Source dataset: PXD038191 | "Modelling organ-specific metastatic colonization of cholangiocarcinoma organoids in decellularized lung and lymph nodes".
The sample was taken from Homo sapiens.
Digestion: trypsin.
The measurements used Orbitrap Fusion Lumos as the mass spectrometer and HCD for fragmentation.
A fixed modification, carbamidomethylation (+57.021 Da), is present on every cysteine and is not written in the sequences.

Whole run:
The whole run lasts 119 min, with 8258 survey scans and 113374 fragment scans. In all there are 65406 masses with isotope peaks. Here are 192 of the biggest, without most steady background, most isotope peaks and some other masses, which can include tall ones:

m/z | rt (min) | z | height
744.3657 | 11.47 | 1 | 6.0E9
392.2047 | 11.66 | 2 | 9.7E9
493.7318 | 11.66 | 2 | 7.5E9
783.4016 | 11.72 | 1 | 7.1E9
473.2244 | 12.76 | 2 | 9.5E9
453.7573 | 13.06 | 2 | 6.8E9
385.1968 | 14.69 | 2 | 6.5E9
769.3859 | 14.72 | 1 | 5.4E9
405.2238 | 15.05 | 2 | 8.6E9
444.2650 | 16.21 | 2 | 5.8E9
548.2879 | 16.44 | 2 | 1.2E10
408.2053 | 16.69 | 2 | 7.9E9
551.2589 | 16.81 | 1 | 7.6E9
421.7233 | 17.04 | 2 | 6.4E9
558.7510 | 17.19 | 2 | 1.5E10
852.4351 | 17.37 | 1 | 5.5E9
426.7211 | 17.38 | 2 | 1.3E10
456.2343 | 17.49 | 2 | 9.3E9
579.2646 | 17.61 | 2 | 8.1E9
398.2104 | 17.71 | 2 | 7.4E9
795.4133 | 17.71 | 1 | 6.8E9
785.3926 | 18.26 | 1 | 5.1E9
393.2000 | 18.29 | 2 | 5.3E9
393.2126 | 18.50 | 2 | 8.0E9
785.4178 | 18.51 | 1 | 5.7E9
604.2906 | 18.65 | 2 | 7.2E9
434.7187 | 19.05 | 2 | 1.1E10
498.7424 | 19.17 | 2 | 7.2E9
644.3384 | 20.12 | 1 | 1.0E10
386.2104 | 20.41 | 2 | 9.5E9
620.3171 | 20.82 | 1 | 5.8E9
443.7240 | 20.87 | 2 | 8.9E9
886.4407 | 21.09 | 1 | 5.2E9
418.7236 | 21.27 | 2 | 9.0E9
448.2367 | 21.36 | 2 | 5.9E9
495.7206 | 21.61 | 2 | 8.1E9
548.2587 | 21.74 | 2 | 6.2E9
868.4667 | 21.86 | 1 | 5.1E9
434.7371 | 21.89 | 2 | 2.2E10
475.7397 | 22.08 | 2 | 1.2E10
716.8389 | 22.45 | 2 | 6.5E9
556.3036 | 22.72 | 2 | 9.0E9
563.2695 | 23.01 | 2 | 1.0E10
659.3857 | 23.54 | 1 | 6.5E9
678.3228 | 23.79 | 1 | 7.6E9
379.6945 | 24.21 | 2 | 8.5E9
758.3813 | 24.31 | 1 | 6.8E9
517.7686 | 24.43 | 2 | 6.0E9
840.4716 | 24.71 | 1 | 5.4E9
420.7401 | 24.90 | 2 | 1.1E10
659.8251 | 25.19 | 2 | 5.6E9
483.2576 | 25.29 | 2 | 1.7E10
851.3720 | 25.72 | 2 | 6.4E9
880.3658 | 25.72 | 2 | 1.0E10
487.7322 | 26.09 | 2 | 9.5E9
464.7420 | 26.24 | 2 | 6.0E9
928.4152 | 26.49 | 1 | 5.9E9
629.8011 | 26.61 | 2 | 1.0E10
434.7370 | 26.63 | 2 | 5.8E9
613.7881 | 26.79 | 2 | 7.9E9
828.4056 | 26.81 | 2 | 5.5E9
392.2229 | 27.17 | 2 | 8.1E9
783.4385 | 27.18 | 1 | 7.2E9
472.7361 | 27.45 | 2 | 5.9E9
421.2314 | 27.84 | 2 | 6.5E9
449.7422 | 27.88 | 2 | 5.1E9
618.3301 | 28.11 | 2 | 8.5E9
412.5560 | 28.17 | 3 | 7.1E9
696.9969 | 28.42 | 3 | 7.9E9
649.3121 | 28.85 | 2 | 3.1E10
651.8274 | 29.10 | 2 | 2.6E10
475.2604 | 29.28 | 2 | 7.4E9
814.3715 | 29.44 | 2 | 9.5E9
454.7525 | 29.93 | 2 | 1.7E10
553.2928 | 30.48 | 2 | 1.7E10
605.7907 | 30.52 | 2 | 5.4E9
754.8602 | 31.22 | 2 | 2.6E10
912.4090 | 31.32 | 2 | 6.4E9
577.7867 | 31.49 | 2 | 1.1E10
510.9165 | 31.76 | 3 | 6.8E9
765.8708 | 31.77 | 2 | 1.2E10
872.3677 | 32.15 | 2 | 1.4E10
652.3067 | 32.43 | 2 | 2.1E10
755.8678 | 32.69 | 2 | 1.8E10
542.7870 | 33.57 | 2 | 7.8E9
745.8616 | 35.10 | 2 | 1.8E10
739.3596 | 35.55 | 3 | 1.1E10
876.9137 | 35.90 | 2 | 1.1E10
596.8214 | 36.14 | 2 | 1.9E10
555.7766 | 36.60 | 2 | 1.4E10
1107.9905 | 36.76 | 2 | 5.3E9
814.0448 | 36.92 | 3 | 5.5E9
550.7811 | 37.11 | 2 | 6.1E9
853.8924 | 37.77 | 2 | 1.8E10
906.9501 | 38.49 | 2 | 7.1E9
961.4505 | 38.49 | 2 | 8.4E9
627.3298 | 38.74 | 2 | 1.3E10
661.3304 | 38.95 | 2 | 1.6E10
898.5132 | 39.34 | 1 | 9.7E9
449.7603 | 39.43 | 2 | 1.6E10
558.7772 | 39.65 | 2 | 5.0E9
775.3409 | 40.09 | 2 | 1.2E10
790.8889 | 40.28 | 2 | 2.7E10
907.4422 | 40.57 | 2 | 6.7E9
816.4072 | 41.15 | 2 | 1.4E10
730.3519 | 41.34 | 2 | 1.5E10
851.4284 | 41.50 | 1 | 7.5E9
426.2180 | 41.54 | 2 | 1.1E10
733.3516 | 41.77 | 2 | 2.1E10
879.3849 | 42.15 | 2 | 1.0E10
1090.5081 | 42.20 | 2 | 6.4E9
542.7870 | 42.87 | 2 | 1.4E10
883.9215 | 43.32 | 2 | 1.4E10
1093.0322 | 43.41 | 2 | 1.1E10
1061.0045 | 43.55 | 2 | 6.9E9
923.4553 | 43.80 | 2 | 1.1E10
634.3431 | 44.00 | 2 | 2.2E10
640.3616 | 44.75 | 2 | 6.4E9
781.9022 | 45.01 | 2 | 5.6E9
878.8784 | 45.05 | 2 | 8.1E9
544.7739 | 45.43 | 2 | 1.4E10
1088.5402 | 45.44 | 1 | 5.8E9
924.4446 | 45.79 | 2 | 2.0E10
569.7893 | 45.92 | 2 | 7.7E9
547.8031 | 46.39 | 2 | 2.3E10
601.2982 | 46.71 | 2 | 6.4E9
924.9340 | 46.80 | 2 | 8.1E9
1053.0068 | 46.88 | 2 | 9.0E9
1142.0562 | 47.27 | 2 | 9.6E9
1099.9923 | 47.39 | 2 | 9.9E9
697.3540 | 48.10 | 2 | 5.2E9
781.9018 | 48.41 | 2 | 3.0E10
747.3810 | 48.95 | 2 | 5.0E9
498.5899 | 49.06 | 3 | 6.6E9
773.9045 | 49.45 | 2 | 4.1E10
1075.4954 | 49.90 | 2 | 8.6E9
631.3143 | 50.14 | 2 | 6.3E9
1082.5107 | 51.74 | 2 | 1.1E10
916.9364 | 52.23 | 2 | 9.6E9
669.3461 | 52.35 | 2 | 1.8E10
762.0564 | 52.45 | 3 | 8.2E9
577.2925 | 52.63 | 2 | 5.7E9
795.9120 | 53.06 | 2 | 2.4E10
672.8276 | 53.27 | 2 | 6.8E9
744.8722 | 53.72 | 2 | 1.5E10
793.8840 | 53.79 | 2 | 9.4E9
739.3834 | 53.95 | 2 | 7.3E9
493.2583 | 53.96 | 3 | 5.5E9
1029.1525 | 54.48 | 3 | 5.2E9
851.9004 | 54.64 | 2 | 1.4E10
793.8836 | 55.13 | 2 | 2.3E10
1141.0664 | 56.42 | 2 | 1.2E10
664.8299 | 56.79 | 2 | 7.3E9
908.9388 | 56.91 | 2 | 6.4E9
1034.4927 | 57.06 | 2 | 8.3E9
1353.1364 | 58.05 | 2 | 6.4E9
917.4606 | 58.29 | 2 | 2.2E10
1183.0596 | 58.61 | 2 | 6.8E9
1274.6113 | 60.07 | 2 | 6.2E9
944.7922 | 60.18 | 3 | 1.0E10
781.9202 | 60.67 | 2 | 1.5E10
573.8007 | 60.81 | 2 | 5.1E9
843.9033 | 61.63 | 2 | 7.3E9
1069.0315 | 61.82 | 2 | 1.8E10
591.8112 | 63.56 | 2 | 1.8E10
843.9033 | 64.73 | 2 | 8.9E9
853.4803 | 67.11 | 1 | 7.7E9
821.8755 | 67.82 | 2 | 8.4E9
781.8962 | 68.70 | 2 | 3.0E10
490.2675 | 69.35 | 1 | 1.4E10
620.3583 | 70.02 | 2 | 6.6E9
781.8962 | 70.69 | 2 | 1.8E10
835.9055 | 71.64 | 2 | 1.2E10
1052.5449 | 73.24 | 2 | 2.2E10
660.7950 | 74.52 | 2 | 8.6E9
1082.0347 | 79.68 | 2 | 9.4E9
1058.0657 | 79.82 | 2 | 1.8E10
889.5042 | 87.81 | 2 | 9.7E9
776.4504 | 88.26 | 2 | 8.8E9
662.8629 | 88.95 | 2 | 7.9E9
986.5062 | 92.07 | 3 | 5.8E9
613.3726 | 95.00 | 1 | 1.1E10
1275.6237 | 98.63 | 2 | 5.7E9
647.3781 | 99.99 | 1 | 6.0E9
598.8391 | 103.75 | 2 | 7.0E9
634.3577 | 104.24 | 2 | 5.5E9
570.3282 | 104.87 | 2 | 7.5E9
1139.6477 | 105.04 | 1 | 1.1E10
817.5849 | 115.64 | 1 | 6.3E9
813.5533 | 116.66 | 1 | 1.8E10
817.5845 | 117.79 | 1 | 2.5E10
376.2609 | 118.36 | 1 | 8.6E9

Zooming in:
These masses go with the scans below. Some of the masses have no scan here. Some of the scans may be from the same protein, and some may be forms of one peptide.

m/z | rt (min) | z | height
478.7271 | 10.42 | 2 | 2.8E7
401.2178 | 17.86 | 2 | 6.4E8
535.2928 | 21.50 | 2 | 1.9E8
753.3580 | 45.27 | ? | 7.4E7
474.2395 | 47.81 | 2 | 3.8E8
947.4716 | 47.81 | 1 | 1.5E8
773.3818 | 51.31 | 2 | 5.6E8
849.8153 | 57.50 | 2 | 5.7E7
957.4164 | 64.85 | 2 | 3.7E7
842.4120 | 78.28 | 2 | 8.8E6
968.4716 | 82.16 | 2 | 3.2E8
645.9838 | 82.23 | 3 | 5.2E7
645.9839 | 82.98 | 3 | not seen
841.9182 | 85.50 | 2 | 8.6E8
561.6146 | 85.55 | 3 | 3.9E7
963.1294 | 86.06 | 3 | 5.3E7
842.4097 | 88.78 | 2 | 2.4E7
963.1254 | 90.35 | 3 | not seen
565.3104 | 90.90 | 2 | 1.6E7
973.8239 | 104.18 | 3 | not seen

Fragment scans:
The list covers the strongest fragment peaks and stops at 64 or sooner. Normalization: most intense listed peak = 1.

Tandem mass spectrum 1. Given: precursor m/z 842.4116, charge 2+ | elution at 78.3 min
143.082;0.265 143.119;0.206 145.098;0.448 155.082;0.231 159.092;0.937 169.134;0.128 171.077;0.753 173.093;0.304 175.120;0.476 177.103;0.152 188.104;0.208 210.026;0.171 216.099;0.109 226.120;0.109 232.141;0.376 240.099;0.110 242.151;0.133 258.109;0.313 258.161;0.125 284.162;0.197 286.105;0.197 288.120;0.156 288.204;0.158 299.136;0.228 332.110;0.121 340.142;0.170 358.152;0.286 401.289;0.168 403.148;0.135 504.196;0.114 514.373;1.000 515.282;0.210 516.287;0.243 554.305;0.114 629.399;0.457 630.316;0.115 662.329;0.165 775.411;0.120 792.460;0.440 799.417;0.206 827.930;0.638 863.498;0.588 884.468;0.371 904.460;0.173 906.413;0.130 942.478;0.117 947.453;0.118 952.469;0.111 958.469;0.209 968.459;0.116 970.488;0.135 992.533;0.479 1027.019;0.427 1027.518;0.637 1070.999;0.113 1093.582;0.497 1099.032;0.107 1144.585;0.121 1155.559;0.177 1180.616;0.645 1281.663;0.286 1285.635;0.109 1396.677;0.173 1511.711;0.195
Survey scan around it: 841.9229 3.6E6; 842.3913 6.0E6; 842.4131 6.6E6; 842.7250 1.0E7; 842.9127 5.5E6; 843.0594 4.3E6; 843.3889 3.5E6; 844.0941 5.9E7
Fragment assignments: {"y1 +R": 175.120, "y2 +L": 288.204, "y3 +L": 401.289, "y4 +L": 514.373, "y5 +N[Deamidated]": 629.399, "y6 +Y": 792.460, "y7 +A": 863.498, "y8 +E": 992.533, "y9 +T": 1093.582, "y10 +S": 1180.616, "y11 +T": 1281.663, "y12 +D": 1396.677, "y13 +N[Deamidated]": 1511.711, "b2 +TA": 173.093, "b3 +N[Deamidated]": 288.120, "b4 +D": 403.148, "b5 +T": 504.196, "b2-H2O": 155.082, "a2": 145.098, "internal-N[Deamidated]DT": 332.110}
Best candidate: TAN[Deamidated]DTSTEAYN[Deamidated]LLLR
Est. probability: 99%
Other candidates: none found

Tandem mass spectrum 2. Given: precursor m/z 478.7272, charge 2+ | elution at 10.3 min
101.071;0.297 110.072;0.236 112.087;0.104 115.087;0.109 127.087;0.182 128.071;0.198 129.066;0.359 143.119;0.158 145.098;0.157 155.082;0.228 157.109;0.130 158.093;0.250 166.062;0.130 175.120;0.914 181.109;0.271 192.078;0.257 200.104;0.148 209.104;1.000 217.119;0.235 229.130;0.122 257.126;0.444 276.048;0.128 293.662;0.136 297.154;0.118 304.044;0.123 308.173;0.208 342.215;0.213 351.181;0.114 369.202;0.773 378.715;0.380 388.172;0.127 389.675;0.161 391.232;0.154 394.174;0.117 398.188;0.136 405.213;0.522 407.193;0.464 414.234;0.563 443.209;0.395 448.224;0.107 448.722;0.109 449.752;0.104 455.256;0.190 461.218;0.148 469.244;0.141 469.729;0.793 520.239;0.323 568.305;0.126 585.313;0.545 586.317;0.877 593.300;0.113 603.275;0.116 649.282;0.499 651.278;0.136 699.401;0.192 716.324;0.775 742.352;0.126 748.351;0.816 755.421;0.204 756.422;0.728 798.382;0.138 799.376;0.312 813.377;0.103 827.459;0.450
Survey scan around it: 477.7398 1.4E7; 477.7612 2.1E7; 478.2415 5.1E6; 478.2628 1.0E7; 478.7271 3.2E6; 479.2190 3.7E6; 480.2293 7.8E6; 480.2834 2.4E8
Fragment assignments: {"y1 +R": 175.120, "y3 +TE": 405.213, "y4 +N[Deamidated]": 520.239, "y5 +E": 649.282, "y6 +V": 748.351, "y7²⁺ +H": 443.209, "b2 +AH": 209.104, "b3 +V": 308.173, "y1-H2O": 157.109, "y1-NH3": 158.093, "a2": 181.109, "immonium H": 110.072, "immonium R-NH3": 112.087}
Best candidate: AHVEN[Deamidated]TER
Est. probability: 99%
Other candidates: none found

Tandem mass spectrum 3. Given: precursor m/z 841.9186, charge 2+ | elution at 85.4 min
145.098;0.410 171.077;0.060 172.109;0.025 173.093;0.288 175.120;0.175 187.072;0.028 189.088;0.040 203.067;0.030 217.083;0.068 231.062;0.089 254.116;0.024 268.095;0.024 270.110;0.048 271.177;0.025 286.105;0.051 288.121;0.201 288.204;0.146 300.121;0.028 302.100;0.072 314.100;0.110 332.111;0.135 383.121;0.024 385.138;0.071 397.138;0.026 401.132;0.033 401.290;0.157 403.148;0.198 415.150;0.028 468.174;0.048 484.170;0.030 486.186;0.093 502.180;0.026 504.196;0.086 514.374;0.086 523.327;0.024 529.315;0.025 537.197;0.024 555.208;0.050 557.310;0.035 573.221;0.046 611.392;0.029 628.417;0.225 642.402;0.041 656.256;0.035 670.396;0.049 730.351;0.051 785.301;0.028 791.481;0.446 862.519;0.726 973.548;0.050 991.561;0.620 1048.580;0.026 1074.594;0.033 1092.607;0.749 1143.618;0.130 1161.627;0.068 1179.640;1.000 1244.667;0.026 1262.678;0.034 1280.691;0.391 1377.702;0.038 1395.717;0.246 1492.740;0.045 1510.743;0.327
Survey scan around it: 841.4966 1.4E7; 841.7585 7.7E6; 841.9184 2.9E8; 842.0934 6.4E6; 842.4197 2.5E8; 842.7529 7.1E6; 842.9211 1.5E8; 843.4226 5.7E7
Compared with scan 1, this peptide measures about 0.99 Da lighter. Recurring here: scan 1's b2, b3, b4, b5, y1, y2, y3 and y4. Shifted by that mass: scan 1's y5 to 628.417, y6 to 791.481, y7 to 862.519, y8 to 991.561, y9 to 1092.607.
Fragment assignments: {"y1 +R": 175.120, "y2 +L": 288.204, "y3 +L": 401.290, "y4 +L": 514.374, "y5 +N": 628.417, "y6 +Y": 791.481, "y7 +A": 862.519, "y8 +E": 991.561, "y9 +T": 1092.607, "y10 +S": 1179.640, "y11 +T": 1280.691, "y12 +D": 1395.717, "y13 +N[Deamidated]": 1510.743, "b2 +TA": 173.093, "b3 +N[Deamidated]": 288.121, "b4 +D": 403.148, "b5 +T": 504.196, "y2-NH3": 271.177, "y5-NH3": 611.392, "y8-H2O": 973.548, "y9-H2O": 1074.594, "y10-H2O": 1161.627, "y11-H2O": 1262.678, "y12-H2O": 1377.702, "y13-H2O": 1492.740, "b3-H2O": 270.110, "b4-H2O": 385.138, "b5-H2O": 486.186, "b6-H2O": 573.221, "a2": 145.098, "internal-TS-H2O": 171.077, "internal-AN[Deamidated]": 187.072, "internal-TS": 189.088, "internal-N[Deamidated]D-CO": 203.067, "internal-DT": 217.083, "internal-N[Deamidated]D": 231.062, "internal-AN[Deamidated]D": 302.100, "internal-N[Deamidated]DT-H2O": 314.100, "internal-N[Deamidated]DT": 332.111}
Best candidate: TAN[Deamidated]DTSTEAYNLLLR
Est. probability: 99%
Other candidates: none found

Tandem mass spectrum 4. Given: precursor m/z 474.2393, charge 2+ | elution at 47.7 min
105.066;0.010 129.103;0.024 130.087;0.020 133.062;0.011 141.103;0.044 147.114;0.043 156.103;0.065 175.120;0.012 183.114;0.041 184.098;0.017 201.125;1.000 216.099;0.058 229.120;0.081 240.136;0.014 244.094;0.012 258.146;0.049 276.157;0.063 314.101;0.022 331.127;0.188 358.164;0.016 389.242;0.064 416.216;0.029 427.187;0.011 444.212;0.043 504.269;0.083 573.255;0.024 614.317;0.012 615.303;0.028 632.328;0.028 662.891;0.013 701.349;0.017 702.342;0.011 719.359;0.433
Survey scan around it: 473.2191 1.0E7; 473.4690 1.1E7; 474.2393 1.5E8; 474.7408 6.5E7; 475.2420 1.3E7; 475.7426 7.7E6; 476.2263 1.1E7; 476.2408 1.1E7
Fragment assignments: {"y1 +K": 147.114, "y2 +E": 276.157, "y3 +L": 389.242, "y4 +D": 504.269, "y5 +Q": 632.328, "y6 +S": 719.359, "b2 +N[Deamidated]I": 229.120, "b4 +SQ": 444.212, "y1-H2O": 129.103, "y1-NH3": 130.087, "y2-H2O": 258.146, "y5-H2O": 614.317, "y5-NH3": 615.303, "y6-H2O": 701.349, "b4-NH3": 427.187, "a2": 201.125, "a4": 416.216, "internal-SQ": 216.099, "internal-QD": 244.094, "internal-SQD": 331.127, "internal-DLE": 358.164}
Best candidate: N[Deamidated]ISQDLEK
Est. probability: 98%
Other candidates: none found

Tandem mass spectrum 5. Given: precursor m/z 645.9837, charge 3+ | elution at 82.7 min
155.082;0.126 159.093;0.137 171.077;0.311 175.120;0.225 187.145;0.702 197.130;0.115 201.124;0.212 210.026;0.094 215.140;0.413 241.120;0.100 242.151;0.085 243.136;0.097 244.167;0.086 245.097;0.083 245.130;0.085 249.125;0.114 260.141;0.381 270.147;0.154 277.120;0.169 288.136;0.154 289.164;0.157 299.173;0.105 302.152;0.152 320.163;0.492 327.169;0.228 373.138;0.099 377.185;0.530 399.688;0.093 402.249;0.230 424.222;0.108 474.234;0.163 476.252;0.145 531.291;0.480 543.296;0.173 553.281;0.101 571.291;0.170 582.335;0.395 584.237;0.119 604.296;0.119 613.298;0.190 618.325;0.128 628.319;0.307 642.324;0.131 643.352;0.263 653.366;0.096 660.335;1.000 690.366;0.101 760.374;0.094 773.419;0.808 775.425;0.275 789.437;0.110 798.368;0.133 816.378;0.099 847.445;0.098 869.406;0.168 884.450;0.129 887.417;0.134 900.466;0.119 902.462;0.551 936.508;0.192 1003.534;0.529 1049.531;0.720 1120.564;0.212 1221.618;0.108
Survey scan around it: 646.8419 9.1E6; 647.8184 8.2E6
Fragment assignments: {"y1 +R": 175.120, "y2 +N": 289.164, "y3 +L": 402.249, "y4 +E": 531.291, "y5 +E": 660.335, "y6 +I": 773.419, "y7 +E": 902.462, "y8 +F": 1049.531, "y9 +A": 1120.564, "y10 +T": 1221.618, "b2 +TL": 215.140, "b8": 816.378, "b9 +A": 887.417, "y5-H2O": 642.324, "y7-H2O": 884.450, "b2-H2O": 197.130, "b8-H2O": 798.368, "b9-H2O": 869.406, "a2": 187.145, "internal-LAG": 242.151, "internal-EI": 243.136, "internal-FE-CO": 249.125, "internal-FE": 277.120, "internal-TAF-H2O": 302.152, "internal-TAF": 320.163, "internal-EN[Deamidated]Q": 373.138}
Best candidate: TLAGEN[Deamidated]QTAFEIEELNR
Est. probability: 75%
Other candidates: TLAGENQ[Deamidated]TAFEIEELNR, probability 15%
Localization is not certain.

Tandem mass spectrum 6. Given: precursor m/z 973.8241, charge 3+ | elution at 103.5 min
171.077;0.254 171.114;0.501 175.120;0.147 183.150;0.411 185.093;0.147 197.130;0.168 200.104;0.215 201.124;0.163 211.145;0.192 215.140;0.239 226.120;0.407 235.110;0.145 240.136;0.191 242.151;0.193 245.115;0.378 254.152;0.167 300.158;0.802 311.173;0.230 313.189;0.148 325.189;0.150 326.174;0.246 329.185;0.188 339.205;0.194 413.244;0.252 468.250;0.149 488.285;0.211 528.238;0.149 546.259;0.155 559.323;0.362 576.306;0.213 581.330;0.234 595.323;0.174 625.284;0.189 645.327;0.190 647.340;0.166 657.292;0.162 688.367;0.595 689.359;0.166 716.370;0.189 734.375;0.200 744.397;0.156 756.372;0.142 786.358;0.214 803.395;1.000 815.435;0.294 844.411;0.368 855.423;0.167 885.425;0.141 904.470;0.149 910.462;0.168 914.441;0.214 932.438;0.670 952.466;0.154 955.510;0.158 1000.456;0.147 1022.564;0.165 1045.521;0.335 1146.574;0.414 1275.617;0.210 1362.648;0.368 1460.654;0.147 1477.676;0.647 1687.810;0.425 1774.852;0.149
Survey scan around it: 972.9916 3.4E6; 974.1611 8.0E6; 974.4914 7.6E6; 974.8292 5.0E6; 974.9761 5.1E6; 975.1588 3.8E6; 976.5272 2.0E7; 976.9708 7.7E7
Fragment assignments: {"y4": 488.285, "y5 +A": 559.323, "y6 +E": 688.367, "y7 +N[Deamidated]": 803.395, "y8 +E": 932.438, "y9 +L": 1045.521, "y10 +T": 1146.574, "y11 +E": 1275.617, "y12 +S": 1362.648, "y13 +D": 1477.676, "y15 +PL": 1687.810, "y15²⁺": 844.411, "y16 +S": 1774.852, "b2 +AV": 171.114, "b3 +E": 300.158, "b4 +I": 413.244, "b5 +Y": 576.306, "b6 +A": 647.340, "b7 +S": 734.375, "y13-NH3": 1460.654, "b7-H2O": 716.370, "b8-H2O": 815.435, "internal-PL-CO": 183.150, "internal-SP": 185.093, "internal-TL-H2O": 197.130, "internal-AQ": 200.104, "internal-LS": 201.124, "internal-PL": 211.145, "internal-TL": 215.140, "internal-YA": 235.110, "internal-QL": 242.151, "internal-QLS-H2O": 311.173, "internal-AQL": 313.189, "internal-PLD": 326.174, "internal-QLS": 329.185}
Best candidate: AVEIYASVAQLSPLDSETLEN[Deamidated]EANNIK
Est. probability: 98%
Other candidates: none found

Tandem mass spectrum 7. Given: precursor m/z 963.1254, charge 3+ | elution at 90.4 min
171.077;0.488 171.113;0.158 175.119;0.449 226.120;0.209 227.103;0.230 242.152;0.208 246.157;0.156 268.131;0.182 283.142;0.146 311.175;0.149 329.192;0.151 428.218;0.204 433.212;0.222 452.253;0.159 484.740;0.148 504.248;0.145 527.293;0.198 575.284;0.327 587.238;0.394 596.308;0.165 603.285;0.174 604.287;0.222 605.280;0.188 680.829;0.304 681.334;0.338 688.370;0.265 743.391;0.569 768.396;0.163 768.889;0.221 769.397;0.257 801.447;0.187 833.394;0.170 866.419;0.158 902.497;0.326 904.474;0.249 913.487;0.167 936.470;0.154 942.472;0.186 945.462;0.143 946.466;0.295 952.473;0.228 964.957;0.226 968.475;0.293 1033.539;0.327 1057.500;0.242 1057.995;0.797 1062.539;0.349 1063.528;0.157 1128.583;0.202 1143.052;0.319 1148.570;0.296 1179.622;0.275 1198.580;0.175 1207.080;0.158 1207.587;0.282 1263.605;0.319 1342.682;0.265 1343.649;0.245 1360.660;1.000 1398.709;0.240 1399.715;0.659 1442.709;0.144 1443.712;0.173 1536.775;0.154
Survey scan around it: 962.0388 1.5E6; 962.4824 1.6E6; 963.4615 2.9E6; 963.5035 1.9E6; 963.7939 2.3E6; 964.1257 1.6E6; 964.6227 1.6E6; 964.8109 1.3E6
Fragment assignments: {"y1 +R": 175.119, "y2 +A": 246.157, "y4 +EE": 504.248, "y5 +A": 575.284, "y6 +L": 688.370, "y7 +L": 801.447, "y8 +T": 902.497, "y9 +M": 1033.539, "y10 +N[Deamidated]": 1148.570, "y11 +N[Deamidated]": 1263.605, "y12 +P": 1360.660, "y12²⁺": 680.829, "b2 +VA": 171.113, "b3 +A": 242.152, "y12-NH3": 1343.649, "b7-NH3": 596.308, "internal-PESTGD": 587.238, "y12²⁺ isotope": 681.334}
Best candidate: VAAANVSVTQPESTGDPN[Deamidated]N[Deamidated]MTLLAEEAR
Est. probability: 85%
Other candidates: none of these, probability 15%

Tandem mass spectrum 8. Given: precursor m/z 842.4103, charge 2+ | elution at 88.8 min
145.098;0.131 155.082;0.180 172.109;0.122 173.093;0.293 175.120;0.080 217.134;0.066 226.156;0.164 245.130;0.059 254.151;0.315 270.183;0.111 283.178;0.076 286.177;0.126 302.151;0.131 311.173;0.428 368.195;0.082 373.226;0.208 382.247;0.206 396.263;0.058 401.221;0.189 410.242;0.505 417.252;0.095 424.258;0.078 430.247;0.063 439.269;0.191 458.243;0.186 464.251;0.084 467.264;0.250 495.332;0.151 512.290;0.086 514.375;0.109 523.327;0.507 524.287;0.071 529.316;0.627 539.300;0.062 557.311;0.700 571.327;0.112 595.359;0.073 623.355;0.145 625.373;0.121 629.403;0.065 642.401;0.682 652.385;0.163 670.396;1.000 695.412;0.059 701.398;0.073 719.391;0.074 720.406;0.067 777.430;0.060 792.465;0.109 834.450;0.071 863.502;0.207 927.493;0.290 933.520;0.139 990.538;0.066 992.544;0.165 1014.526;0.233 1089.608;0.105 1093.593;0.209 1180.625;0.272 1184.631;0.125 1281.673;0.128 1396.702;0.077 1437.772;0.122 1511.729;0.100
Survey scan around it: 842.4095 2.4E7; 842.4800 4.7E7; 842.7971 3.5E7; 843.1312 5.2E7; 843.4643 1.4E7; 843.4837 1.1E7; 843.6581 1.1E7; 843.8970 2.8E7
Same precursor as scan 1, but 10 min later. Shared peaks include scan 1's y6, y7, y8, y9, y10, y11, y12 and y13.
Fragment assignments: {"y1 +R": 175.120, "y4 +LLL": 514.375, "y5 +N[Deamidated]": 629.403, "y6 +Y": 792.465, "y7 +A": 863.502, "y8 +E": 992.544, "y9 +T": 1093.593, "y10 +S": 1180.625, "y11 +T": 1281.673, "y12 +D": 1396.702, "y13 +N[Deamidated]": 1511.729, "b2 +TA": 173.093, "b2-H2O": 155.082, "a2": 145.098}
Best candidate: TAN[Deamidated]DTSTEAYN[Deamidated]LLLR
Est. probability: 99%
Other candidates: none found

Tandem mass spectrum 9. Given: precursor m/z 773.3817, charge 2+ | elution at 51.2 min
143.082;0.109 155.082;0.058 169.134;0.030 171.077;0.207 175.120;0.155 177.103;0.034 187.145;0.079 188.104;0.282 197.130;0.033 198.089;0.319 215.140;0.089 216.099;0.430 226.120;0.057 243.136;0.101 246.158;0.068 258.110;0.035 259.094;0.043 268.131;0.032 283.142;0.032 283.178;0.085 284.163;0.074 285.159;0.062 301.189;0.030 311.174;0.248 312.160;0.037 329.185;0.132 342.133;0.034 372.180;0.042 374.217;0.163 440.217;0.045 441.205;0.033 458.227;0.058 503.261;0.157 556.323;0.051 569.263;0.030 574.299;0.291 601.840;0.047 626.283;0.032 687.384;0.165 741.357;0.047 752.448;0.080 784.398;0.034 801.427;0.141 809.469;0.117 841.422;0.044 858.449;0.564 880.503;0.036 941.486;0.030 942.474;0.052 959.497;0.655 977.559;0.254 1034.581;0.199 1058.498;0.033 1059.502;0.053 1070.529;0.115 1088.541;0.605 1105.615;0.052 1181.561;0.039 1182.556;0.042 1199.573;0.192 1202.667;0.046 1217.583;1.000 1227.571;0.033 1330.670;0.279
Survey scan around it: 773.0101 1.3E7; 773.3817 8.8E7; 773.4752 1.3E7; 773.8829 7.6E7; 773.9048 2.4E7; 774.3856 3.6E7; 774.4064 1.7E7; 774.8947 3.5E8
Fragment assignments: {"y1 +R": 175.120, "y2 +A": 246.158, "y3 +Q": 374.217, "y4 +E": 503.261, "y5 +A": 574.299, "y6 +L": 687.384, "y7 +N": 801.427, "y8 +G": 858.449, "y9 +T": 959.497, "y10 +E": 1088.541, "y11 +E": 1217.583, "y12 +I": 1330.670, "b2 +NT": 216.099, "b3 +I": 329.185, "b4 +E": 458.227, "y7-NH3": 784.398, "y8-NH3": 841.422, "y9-H2O": 941.486, "y9-NH3": 942.474, "y10-H2O": 1070.529, "y11-H2O": 1199.573, "b2-H2O": 198.089, "b3-H2O": 311.174, "b3-NH3": 312.160, "b4-H2O": 440.217, "b4-NH3": 441.205, "b5-H2O": 569.263, "a2": 188.104, "a3": 301.189, "internal-TI-CO": 187.145, "internal-TI-H2O": 197.130, "internal-TI": 215.140, "internal-IE": 243.136, "internal-EQ": 258.110, "internal-EE": 259.094, "internal-GNL": 285.159, "internal-IEE": 372.180}
Best candidate: NTIEETGNLAEQAR
Est. probability: 99%
Other candidates: none found
Probably co-isolated: GETGPAGPAGPVGPVGAR/2 at m/z 773.90, with y6 556.323, y8 752.448, y9 809.469, y10 880.503, y11 977.559, y12 1034.581, y13 1105.615, y14 1202.667

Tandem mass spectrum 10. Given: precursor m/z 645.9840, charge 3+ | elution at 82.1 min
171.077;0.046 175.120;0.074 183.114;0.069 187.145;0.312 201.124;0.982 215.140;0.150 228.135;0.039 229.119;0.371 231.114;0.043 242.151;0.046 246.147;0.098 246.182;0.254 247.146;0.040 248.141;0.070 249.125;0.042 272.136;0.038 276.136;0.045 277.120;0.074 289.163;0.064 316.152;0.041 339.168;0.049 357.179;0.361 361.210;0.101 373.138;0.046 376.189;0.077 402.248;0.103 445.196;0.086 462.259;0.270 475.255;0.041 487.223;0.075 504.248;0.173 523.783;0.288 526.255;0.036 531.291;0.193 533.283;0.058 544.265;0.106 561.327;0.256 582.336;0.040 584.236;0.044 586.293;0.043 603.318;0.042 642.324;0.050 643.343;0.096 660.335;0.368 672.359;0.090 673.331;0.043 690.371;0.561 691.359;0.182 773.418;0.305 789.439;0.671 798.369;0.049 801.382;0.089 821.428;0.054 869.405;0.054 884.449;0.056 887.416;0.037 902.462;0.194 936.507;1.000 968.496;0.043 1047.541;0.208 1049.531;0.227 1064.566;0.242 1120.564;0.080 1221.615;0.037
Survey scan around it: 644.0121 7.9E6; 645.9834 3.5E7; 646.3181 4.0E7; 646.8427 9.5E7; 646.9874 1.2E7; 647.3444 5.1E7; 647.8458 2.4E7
Fragment assignments: {"y1 +R": 175.120, "y2 +N": 289.163, "y3 +L": 402.248, "y4 +E": 531.291, "y5 +E": 660.335, "y6 +I": 773.418, "y7 +E": 902.462, "y8 +F": 1049.531, "y9 +A": 1120.564, "y10 +T": 1221.615, "b2 +TL": 215.140, "b9": 887.416, "y2-NH3": 272.136, "y5-H2O": 642.324, "y7-H2O": 884.449, "b8-H2O": 798.369, "b9-H2O": 869.405, "a2": 187.145, "internal-LAG": 242.151, "internal-ELN-H2O": 339.168, "internal-ELN": 357.179, "internal-ENQ[Deamidated]": 373.138}
Best candidate: TLAGENQ[Deamidated]TAFEIEELNR
Est. probability: 50%
Other candidates: TLAGEN[Deamidated]QTAFEIEELNR, probability 45%
Localization is not certain.

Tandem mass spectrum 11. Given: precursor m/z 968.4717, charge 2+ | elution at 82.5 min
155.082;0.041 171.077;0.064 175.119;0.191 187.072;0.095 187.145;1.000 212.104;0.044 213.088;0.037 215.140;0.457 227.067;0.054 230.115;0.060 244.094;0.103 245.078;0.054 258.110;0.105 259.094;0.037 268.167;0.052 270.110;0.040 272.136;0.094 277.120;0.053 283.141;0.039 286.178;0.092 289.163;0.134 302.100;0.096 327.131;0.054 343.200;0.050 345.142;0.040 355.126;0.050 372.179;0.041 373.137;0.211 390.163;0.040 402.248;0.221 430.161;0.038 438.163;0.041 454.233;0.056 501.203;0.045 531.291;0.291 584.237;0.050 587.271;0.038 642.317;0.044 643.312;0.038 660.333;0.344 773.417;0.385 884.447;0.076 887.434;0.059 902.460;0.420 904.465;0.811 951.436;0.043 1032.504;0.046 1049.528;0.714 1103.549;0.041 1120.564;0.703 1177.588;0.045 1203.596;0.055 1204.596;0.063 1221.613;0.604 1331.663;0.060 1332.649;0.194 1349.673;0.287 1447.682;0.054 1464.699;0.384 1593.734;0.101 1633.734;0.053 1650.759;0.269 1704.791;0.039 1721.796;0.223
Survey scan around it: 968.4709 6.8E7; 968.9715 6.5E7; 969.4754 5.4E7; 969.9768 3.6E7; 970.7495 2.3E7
Fragment assignments: {"y1 +R": 175.119, "y2 +N": 289.163, "y3 +L": 402.248, "y4 +E": 531.291, "y5 +E": 660.333, "y6 +I": 773.417, "y7 +E": 902.460, "y8 +F": 1049.528, "y9 +A": 1120.564, "y10 +T": 1221.613, "y11 +Q": 1349.673, "y12 +N[Deamidated]": 1464.699, "y13 +E": 1593.734, "y14 +G": 1650.759, "y15 +A": 1721.796, "b2 +TL": 215.140, "b3 +A": 286.178, "b4 +G": 343.200, "b6 +EN[Deamidated]": 587.271, "y2-NH3": 272.136, "y5-H2O": 642.317, "y5-NH3": 643.312, "y7-H2O": 884.447, "y8-NH3": 1032.504, "y9-NH3": 1103.549, "y10-H2O": 1203.596, "y10-NH3": 1204.596, "y11-H2O": 1331.663, "y11-NH3": 1332.649, "y12-NH3": 1447.682, "y14-NH3": 1633.734, "y15-NH3": 1704.791, "b3-H2O": 268.167, "b5-H2O": 454.233, "a2": 187.145, "internal-GE": 187.072, "internal-QT-H2O": 212.104, "internal-EN[Deamidated]-H2O": 227.067, "internal-QT": 230.115, "internal-N[Deamidated]Q": 244.094, "internal-EN[Deamidated]": 245.078, "internal-AGE": 258.110, "internal-EE": 259.094, "internal-FE": 277.120, "internal-GEN[Deamidated]": 302.100, "internal-N[Deamidated]QT-H2O": 327.131, "internal-N[Deamidated]QT": 345.142, "internal-EN[Deamidated]Q-H2O": 355.126, "internal-EIE": 372.179, "internal-EN[Deamidated]Q": 373.137, "internal-GEN[Deamidated]Q": 430.161}
Best candidate: TLAGEN[Deamidated]QTAFEIEELNR
Est. probability: 99%
Other candidates: none found

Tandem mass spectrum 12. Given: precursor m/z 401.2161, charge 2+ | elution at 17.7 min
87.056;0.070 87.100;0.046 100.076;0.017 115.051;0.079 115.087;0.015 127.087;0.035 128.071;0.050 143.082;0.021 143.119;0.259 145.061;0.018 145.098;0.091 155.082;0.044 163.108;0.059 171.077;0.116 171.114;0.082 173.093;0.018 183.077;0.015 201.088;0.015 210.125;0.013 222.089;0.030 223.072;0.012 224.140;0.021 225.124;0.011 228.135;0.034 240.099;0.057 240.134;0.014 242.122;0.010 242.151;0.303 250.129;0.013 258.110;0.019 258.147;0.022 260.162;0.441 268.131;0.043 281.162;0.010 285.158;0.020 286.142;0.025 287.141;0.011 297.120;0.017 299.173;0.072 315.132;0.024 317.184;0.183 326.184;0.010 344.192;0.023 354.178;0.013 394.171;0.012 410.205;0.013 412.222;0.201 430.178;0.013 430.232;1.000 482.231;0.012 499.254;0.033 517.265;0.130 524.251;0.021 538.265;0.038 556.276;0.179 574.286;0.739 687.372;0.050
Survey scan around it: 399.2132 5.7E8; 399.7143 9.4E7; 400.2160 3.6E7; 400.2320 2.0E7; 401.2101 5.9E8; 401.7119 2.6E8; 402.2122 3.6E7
Fragment assignments: {"y5": 574.286, "y6 +L": 687.372, "y6²⁺": 344.192, "b2 +NL": 228.135, "b3 +A": 299.173, "b5 +EQ": 556.276, "b2-H2O": 210.125, "b3-H2O": 281.162, "b4-H2O": 410.205, "b5-H2O": 538.265, "a1": 87.056}
Best candidate: NLAEQAR
Est. probability: 80%
Other candidates: none of these, probability 20%

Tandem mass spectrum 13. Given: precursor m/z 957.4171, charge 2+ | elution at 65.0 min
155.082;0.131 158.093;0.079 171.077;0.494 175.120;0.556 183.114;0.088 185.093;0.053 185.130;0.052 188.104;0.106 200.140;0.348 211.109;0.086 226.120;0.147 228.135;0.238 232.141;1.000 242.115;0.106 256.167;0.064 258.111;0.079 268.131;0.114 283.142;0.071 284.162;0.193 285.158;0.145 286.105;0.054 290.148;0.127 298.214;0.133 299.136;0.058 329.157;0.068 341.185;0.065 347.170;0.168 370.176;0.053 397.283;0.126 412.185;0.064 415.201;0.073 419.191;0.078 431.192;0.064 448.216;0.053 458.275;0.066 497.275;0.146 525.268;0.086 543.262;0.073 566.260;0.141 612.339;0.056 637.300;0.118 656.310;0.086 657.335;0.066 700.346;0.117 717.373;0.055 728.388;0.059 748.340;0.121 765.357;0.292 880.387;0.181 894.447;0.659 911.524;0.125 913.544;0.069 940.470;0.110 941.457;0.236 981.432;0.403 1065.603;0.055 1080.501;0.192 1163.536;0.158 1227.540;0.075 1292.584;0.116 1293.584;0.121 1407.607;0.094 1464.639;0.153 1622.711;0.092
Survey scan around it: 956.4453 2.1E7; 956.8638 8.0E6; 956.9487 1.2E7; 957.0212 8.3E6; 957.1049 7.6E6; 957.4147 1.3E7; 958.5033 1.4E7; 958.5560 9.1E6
Fragment assignments: {"y1 +R": 175.120, "y2 +D": 290.148, "y3 +E": 419.191, "y4 +F": 566.260, "y5 +A": 637.300, "y6 +Q": 765.357, "y7 +D": 880.387, "y8 +T": 981.432, "y9 +V": 1080.501, "y10 +M[Oxidation]": 1227.540, "b2 +NL": 228.135, "b3 +G": 285.158, "y1-NH3": 158.093, "y10-CH4SO": 1163.536, "y11-CH4SO": 1292.584, "y12-CH4SO": 1407.607, "y13-CH4SO": 1464.639, "y15-CH4SO": 1622.711, "b2-NH3": 211.109, "b3-NH3": 268.131, "a2": 200.140, "y11-CH4SO isotope": 1293.584}
Best candidate: NLGTGDEM[Oxidation]VTDQAFEDR
Est. probability: 99%
Other candidates: none found

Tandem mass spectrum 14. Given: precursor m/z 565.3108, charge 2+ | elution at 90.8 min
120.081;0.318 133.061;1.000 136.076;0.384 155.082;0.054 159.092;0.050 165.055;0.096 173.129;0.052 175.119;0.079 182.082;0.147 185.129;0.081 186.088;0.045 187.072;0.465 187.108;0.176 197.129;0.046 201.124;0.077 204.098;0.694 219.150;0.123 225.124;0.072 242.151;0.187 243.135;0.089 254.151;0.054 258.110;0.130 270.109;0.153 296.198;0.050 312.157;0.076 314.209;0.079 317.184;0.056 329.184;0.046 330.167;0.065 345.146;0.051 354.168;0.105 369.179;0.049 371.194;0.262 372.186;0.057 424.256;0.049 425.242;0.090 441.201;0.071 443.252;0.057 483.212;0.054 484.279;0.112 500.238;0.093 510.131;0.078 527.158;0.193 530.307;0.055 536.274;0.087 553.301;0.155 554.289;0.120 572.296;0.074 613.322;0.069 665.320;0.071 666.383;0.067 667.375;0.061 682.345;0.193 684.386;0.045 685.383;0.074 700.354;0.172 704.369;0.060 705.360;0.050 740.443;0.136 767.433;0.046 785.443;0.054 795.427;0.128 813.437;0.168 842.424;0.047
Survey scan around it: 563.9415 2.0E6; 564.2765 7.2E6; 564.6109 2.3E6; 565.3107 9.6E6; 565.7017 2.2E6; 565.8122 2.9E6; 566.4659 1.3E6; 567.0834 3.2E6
Fragment assignments: {"y1 +N": 133.061, "y2 +A": 204.098, "y3 +I": 317.184, "b2 +LQ": 242.151, "b3 +E": 371.194, "b4 +L": 484.279, "b5 +E": 613.322, "b6 +S": 700.354, "b7 +L": 813.437, "y2-H2O": 186.088, "y2-NH3": 187.072, "b2-NH3": 225.124, "b3-NH3": 354.168, "b6-H2O": 682.345, "b7-H2O": 795.427, "a7": 785.443, "internal-SL-CO": 173.129, "internal-IA": 185.129, "internal-SL": 201.124, "internal-EL": 243.135, "internal-QE": 258.110, "internal-SLI-H2O": 296.198, "internal-LES-H2O": 312.157, "internal-SLI": 314.209, "internal-LES": 330.167, "internal-LESL": 443.252, "internal-QELE": 500.238}
Best candidate: LQELESLIAN
Est. probability: 99%
Other candidates: none found

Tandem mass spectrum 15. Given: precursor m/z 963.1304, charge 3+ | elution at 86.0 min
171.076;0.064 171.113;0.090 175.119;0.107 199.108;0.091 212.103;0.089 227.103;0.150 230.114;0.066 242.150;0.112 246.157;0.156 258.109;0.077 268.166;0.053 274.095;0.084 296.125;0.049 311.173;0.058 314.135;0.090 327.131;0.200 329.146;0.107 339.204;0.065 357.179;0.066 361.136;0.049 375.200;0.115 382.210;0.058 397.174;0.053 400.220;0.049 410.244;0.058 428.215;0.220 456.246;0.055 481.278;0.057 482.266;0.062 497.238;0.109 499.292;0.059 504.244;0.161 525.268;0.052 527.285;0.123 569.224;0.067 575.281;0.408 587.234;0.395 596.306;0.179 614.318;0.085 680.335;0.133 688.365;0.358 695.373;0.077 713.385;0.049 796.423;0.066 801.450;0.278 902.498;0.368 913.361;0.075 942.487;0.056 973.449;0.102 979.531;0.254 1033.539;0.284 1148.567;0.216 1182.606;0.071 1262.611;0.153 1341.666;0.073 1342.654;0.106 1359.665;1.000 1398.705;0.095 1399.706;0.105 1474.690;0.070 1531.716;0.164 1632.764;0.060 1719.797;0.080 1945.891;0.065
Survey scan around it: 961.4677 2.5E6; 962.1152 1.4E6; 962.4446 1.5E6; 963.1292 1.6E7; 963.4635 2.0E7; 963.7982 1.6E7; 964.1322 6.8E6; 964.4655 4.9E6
The same precursor as scan 7, but 4 min earlier. A modification may sit on another residue here, which would move the fragments between the two sites. Shared peaks include that scan's y2, y4, y5, y6, y7, y8, y9 and y10.
Fragment assignments: {"y1 +R": 175.119, "y2 +A": 246.157, "y3 +E": 375.200, "y4 +E": 504.244, "y5 +A": 575.281, "y6 +L": 688.365, "y7 +L": 801.450, "y8 +T": 902.498, "y9 +M": 1033.539, "y10 +N[Deamidated]": 1148.567, "y11 +N": 1262.611, "y12 +P": 1359.665, "y12²⁺": 680.335, "y13 +D": 1474.690, "y14 +G": 1531.716, "y15 +T": 1632.764, "y16 +S": 1719.797, "y18 +PE": 1945.891, "y18²⁺": 973.449, "b2 +VA": 171.113, "b3 +A": 242.150, "b5 +AN[Deamidated]": 428.215, "b6 +V": 527.285, "b7 +S": 614.318, "b8 +V": 713.385, "b10 +TQ": 942.487, "b7-H2O": 596.306, "b8-H2O": 695.373, "b9-H2O": 796.423, "a5": 400.220, "a6": 499.292, "internal-PE-CO": 199.108, "internal-PN": 212.103, "internal-PE": 227.103, "internal-TQ": 230.114, "internal-AAN[Deamidated]": 258.109, "internal-PES-H2O": 296.125, "internal-PES": 314.135, "internal-DPN": 327.131, "internal-AAAN[Deamidated]": 329.146, "internal-AAN[Deamidated]V": 357.179, "internal-STGD": 361.136, "internal-PESTGD": 587.234}
Best candidate: VAAAN[Deamidated]VSVTQPESTGDPNN[Deamidated]MTLLAEEAR
Est. probability: 95%
Other candidates: none found

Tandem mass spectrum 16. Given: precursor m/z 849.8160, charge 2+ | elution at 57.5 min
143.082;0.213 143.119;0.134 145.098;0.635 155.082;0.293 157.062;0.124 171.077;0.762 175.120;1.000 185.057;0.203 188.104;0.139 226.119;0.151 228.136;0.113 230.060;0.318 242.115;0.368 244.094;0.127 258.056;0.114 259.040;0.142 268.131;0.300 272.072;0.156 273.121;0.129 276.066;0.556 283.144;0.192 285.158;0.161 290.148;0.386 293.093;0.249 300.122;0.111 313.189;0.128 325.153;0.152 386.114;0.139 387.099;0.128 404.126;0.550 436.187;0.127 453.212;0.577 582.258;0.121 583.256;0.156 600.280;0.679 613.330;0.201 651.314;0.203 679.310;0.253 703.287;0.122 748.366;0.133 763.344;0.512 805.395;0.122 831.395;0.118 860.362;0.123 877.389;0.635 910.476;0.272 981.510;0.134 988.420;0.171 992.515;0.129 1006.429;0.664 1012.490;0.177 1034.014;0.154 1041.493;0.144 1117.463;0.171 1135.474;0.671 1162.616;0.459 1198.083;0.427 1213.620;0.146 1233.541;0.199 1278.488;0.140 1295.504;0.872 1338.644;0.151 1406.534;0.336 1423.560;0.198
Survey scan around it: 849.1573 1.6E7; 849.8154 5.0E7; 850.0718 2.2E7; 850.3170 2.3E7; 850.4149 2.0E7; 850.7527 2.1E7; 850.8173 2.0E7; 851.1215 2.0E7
Fragment assignments: {"y1 +R": 175.120, "y2 +N[Deamidated]": 290.148, "y3 +Y": 453.212, "y4 +F": 600.280, "y5 +Y": 763.344, "y6 +N": 877.389, "y7 +E": 1006.429, "y8 +E": 1135.474, "y9 +C": 1295.504, "y10 +Q": 1423.560, "b2 +CD": 276.066, "b3 +Q": 404.126, "y2-NH3": 273.121, "y3-NH3": 436.187, "y4-NH3": 583.256, "y6-NH3": 860.362, "y7-H2O": 988.420, "y8-H2O": 1117.463, "y9-NH3": 1278.488, "y10-NH3": 1406.534, "y10-H2O²⁺": 703.287, "b2-H2O": 258.056, "b3-H2O": 386.114, "b3-NH3": 387.099, "internal-DQ": 244.094}
Best candidate: CDQCEENYFYN[Deamidated]R
Est. probability: 99%
Other candidates: none found

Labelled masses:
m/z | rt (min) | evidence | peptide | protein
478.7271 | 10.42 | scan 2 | AHVEN[Deamidated]TER | LAMC1
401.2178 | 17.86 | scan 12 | NLAEQAR (uncertain) | LAMC1, if the peptide is right
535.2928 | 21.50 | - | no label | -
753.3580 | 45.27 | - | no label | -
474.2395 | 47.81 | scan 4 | N[Deamidated]ISQDLEK | LAMC1
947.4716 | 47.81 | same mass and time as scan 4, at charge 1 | N[Deamidated]ISQDLEK | LAMC1
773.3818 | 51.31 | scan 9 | NTIEETGNLAEQAR | LAMC1
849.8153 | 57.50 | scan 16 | CDQCEENYFYN[Deamidated]R | LAMC1
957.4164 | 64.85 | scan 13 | NLGTGDEM[Oxidation]VTDQAFEDR | LAMC1
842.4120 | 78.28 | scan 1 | TAN[Deamidated]DTSTEAYN[Deamidated]LLLR | LAMC1
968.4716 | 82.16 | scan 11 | TLAGEN[Deamidated]QTAFEIEELNR | LAMC1
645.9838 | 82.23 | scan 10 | TLAGENQ[Deamidated]TAFEIEELNR (site uncertain) | LAMC1
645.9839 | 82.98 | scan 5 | TLAGEN[Deamidated]QTAFEIEELNR (site uncertain) | LAMC1
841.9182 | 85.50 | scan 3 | TAN[Deamidated]DTSTEAYNLLLR | LAMC1
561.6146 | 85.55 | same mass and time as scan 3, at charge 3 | TAN[Deamidated]DTSTEAYNLLLR | LAMC1
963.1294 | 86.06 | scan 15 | VAAAN[Deamidated]VSVTQPESTGDPNN[Deamidated]MTLLAEEAR | LAMC1
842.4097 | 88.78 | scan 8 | TAN[Deamidated]DTSTEAYN[Deamidated]LLLR | LAMC1
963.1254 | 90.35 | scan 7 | VAAANVSVTQPESTGDPN[Deamidated]N[Deamidated]MTLLAEEAR | LAMC1
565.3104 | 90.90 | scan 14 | LQELESLIAN | LAMC1
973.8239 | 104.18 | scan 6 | AVEIYASVAQLSPLDSETLEN[Deamidated]EANNIK | LAMC1

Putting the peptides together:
- Scans 1, 2, 3, 4, 5, 6, 7, 8, 9, 10, 11, 13, 14, 15 and 16: 10 peptides of Laminin subunit gamma-1 (LAMC1, P11047). These scans cover residues 1012-1023, 1049-1074, 1122-1143, 1157-1184, 1203-1234, 1241-1248 and 1264-1290 of its 1609 residues. Scan 12 may belong here too.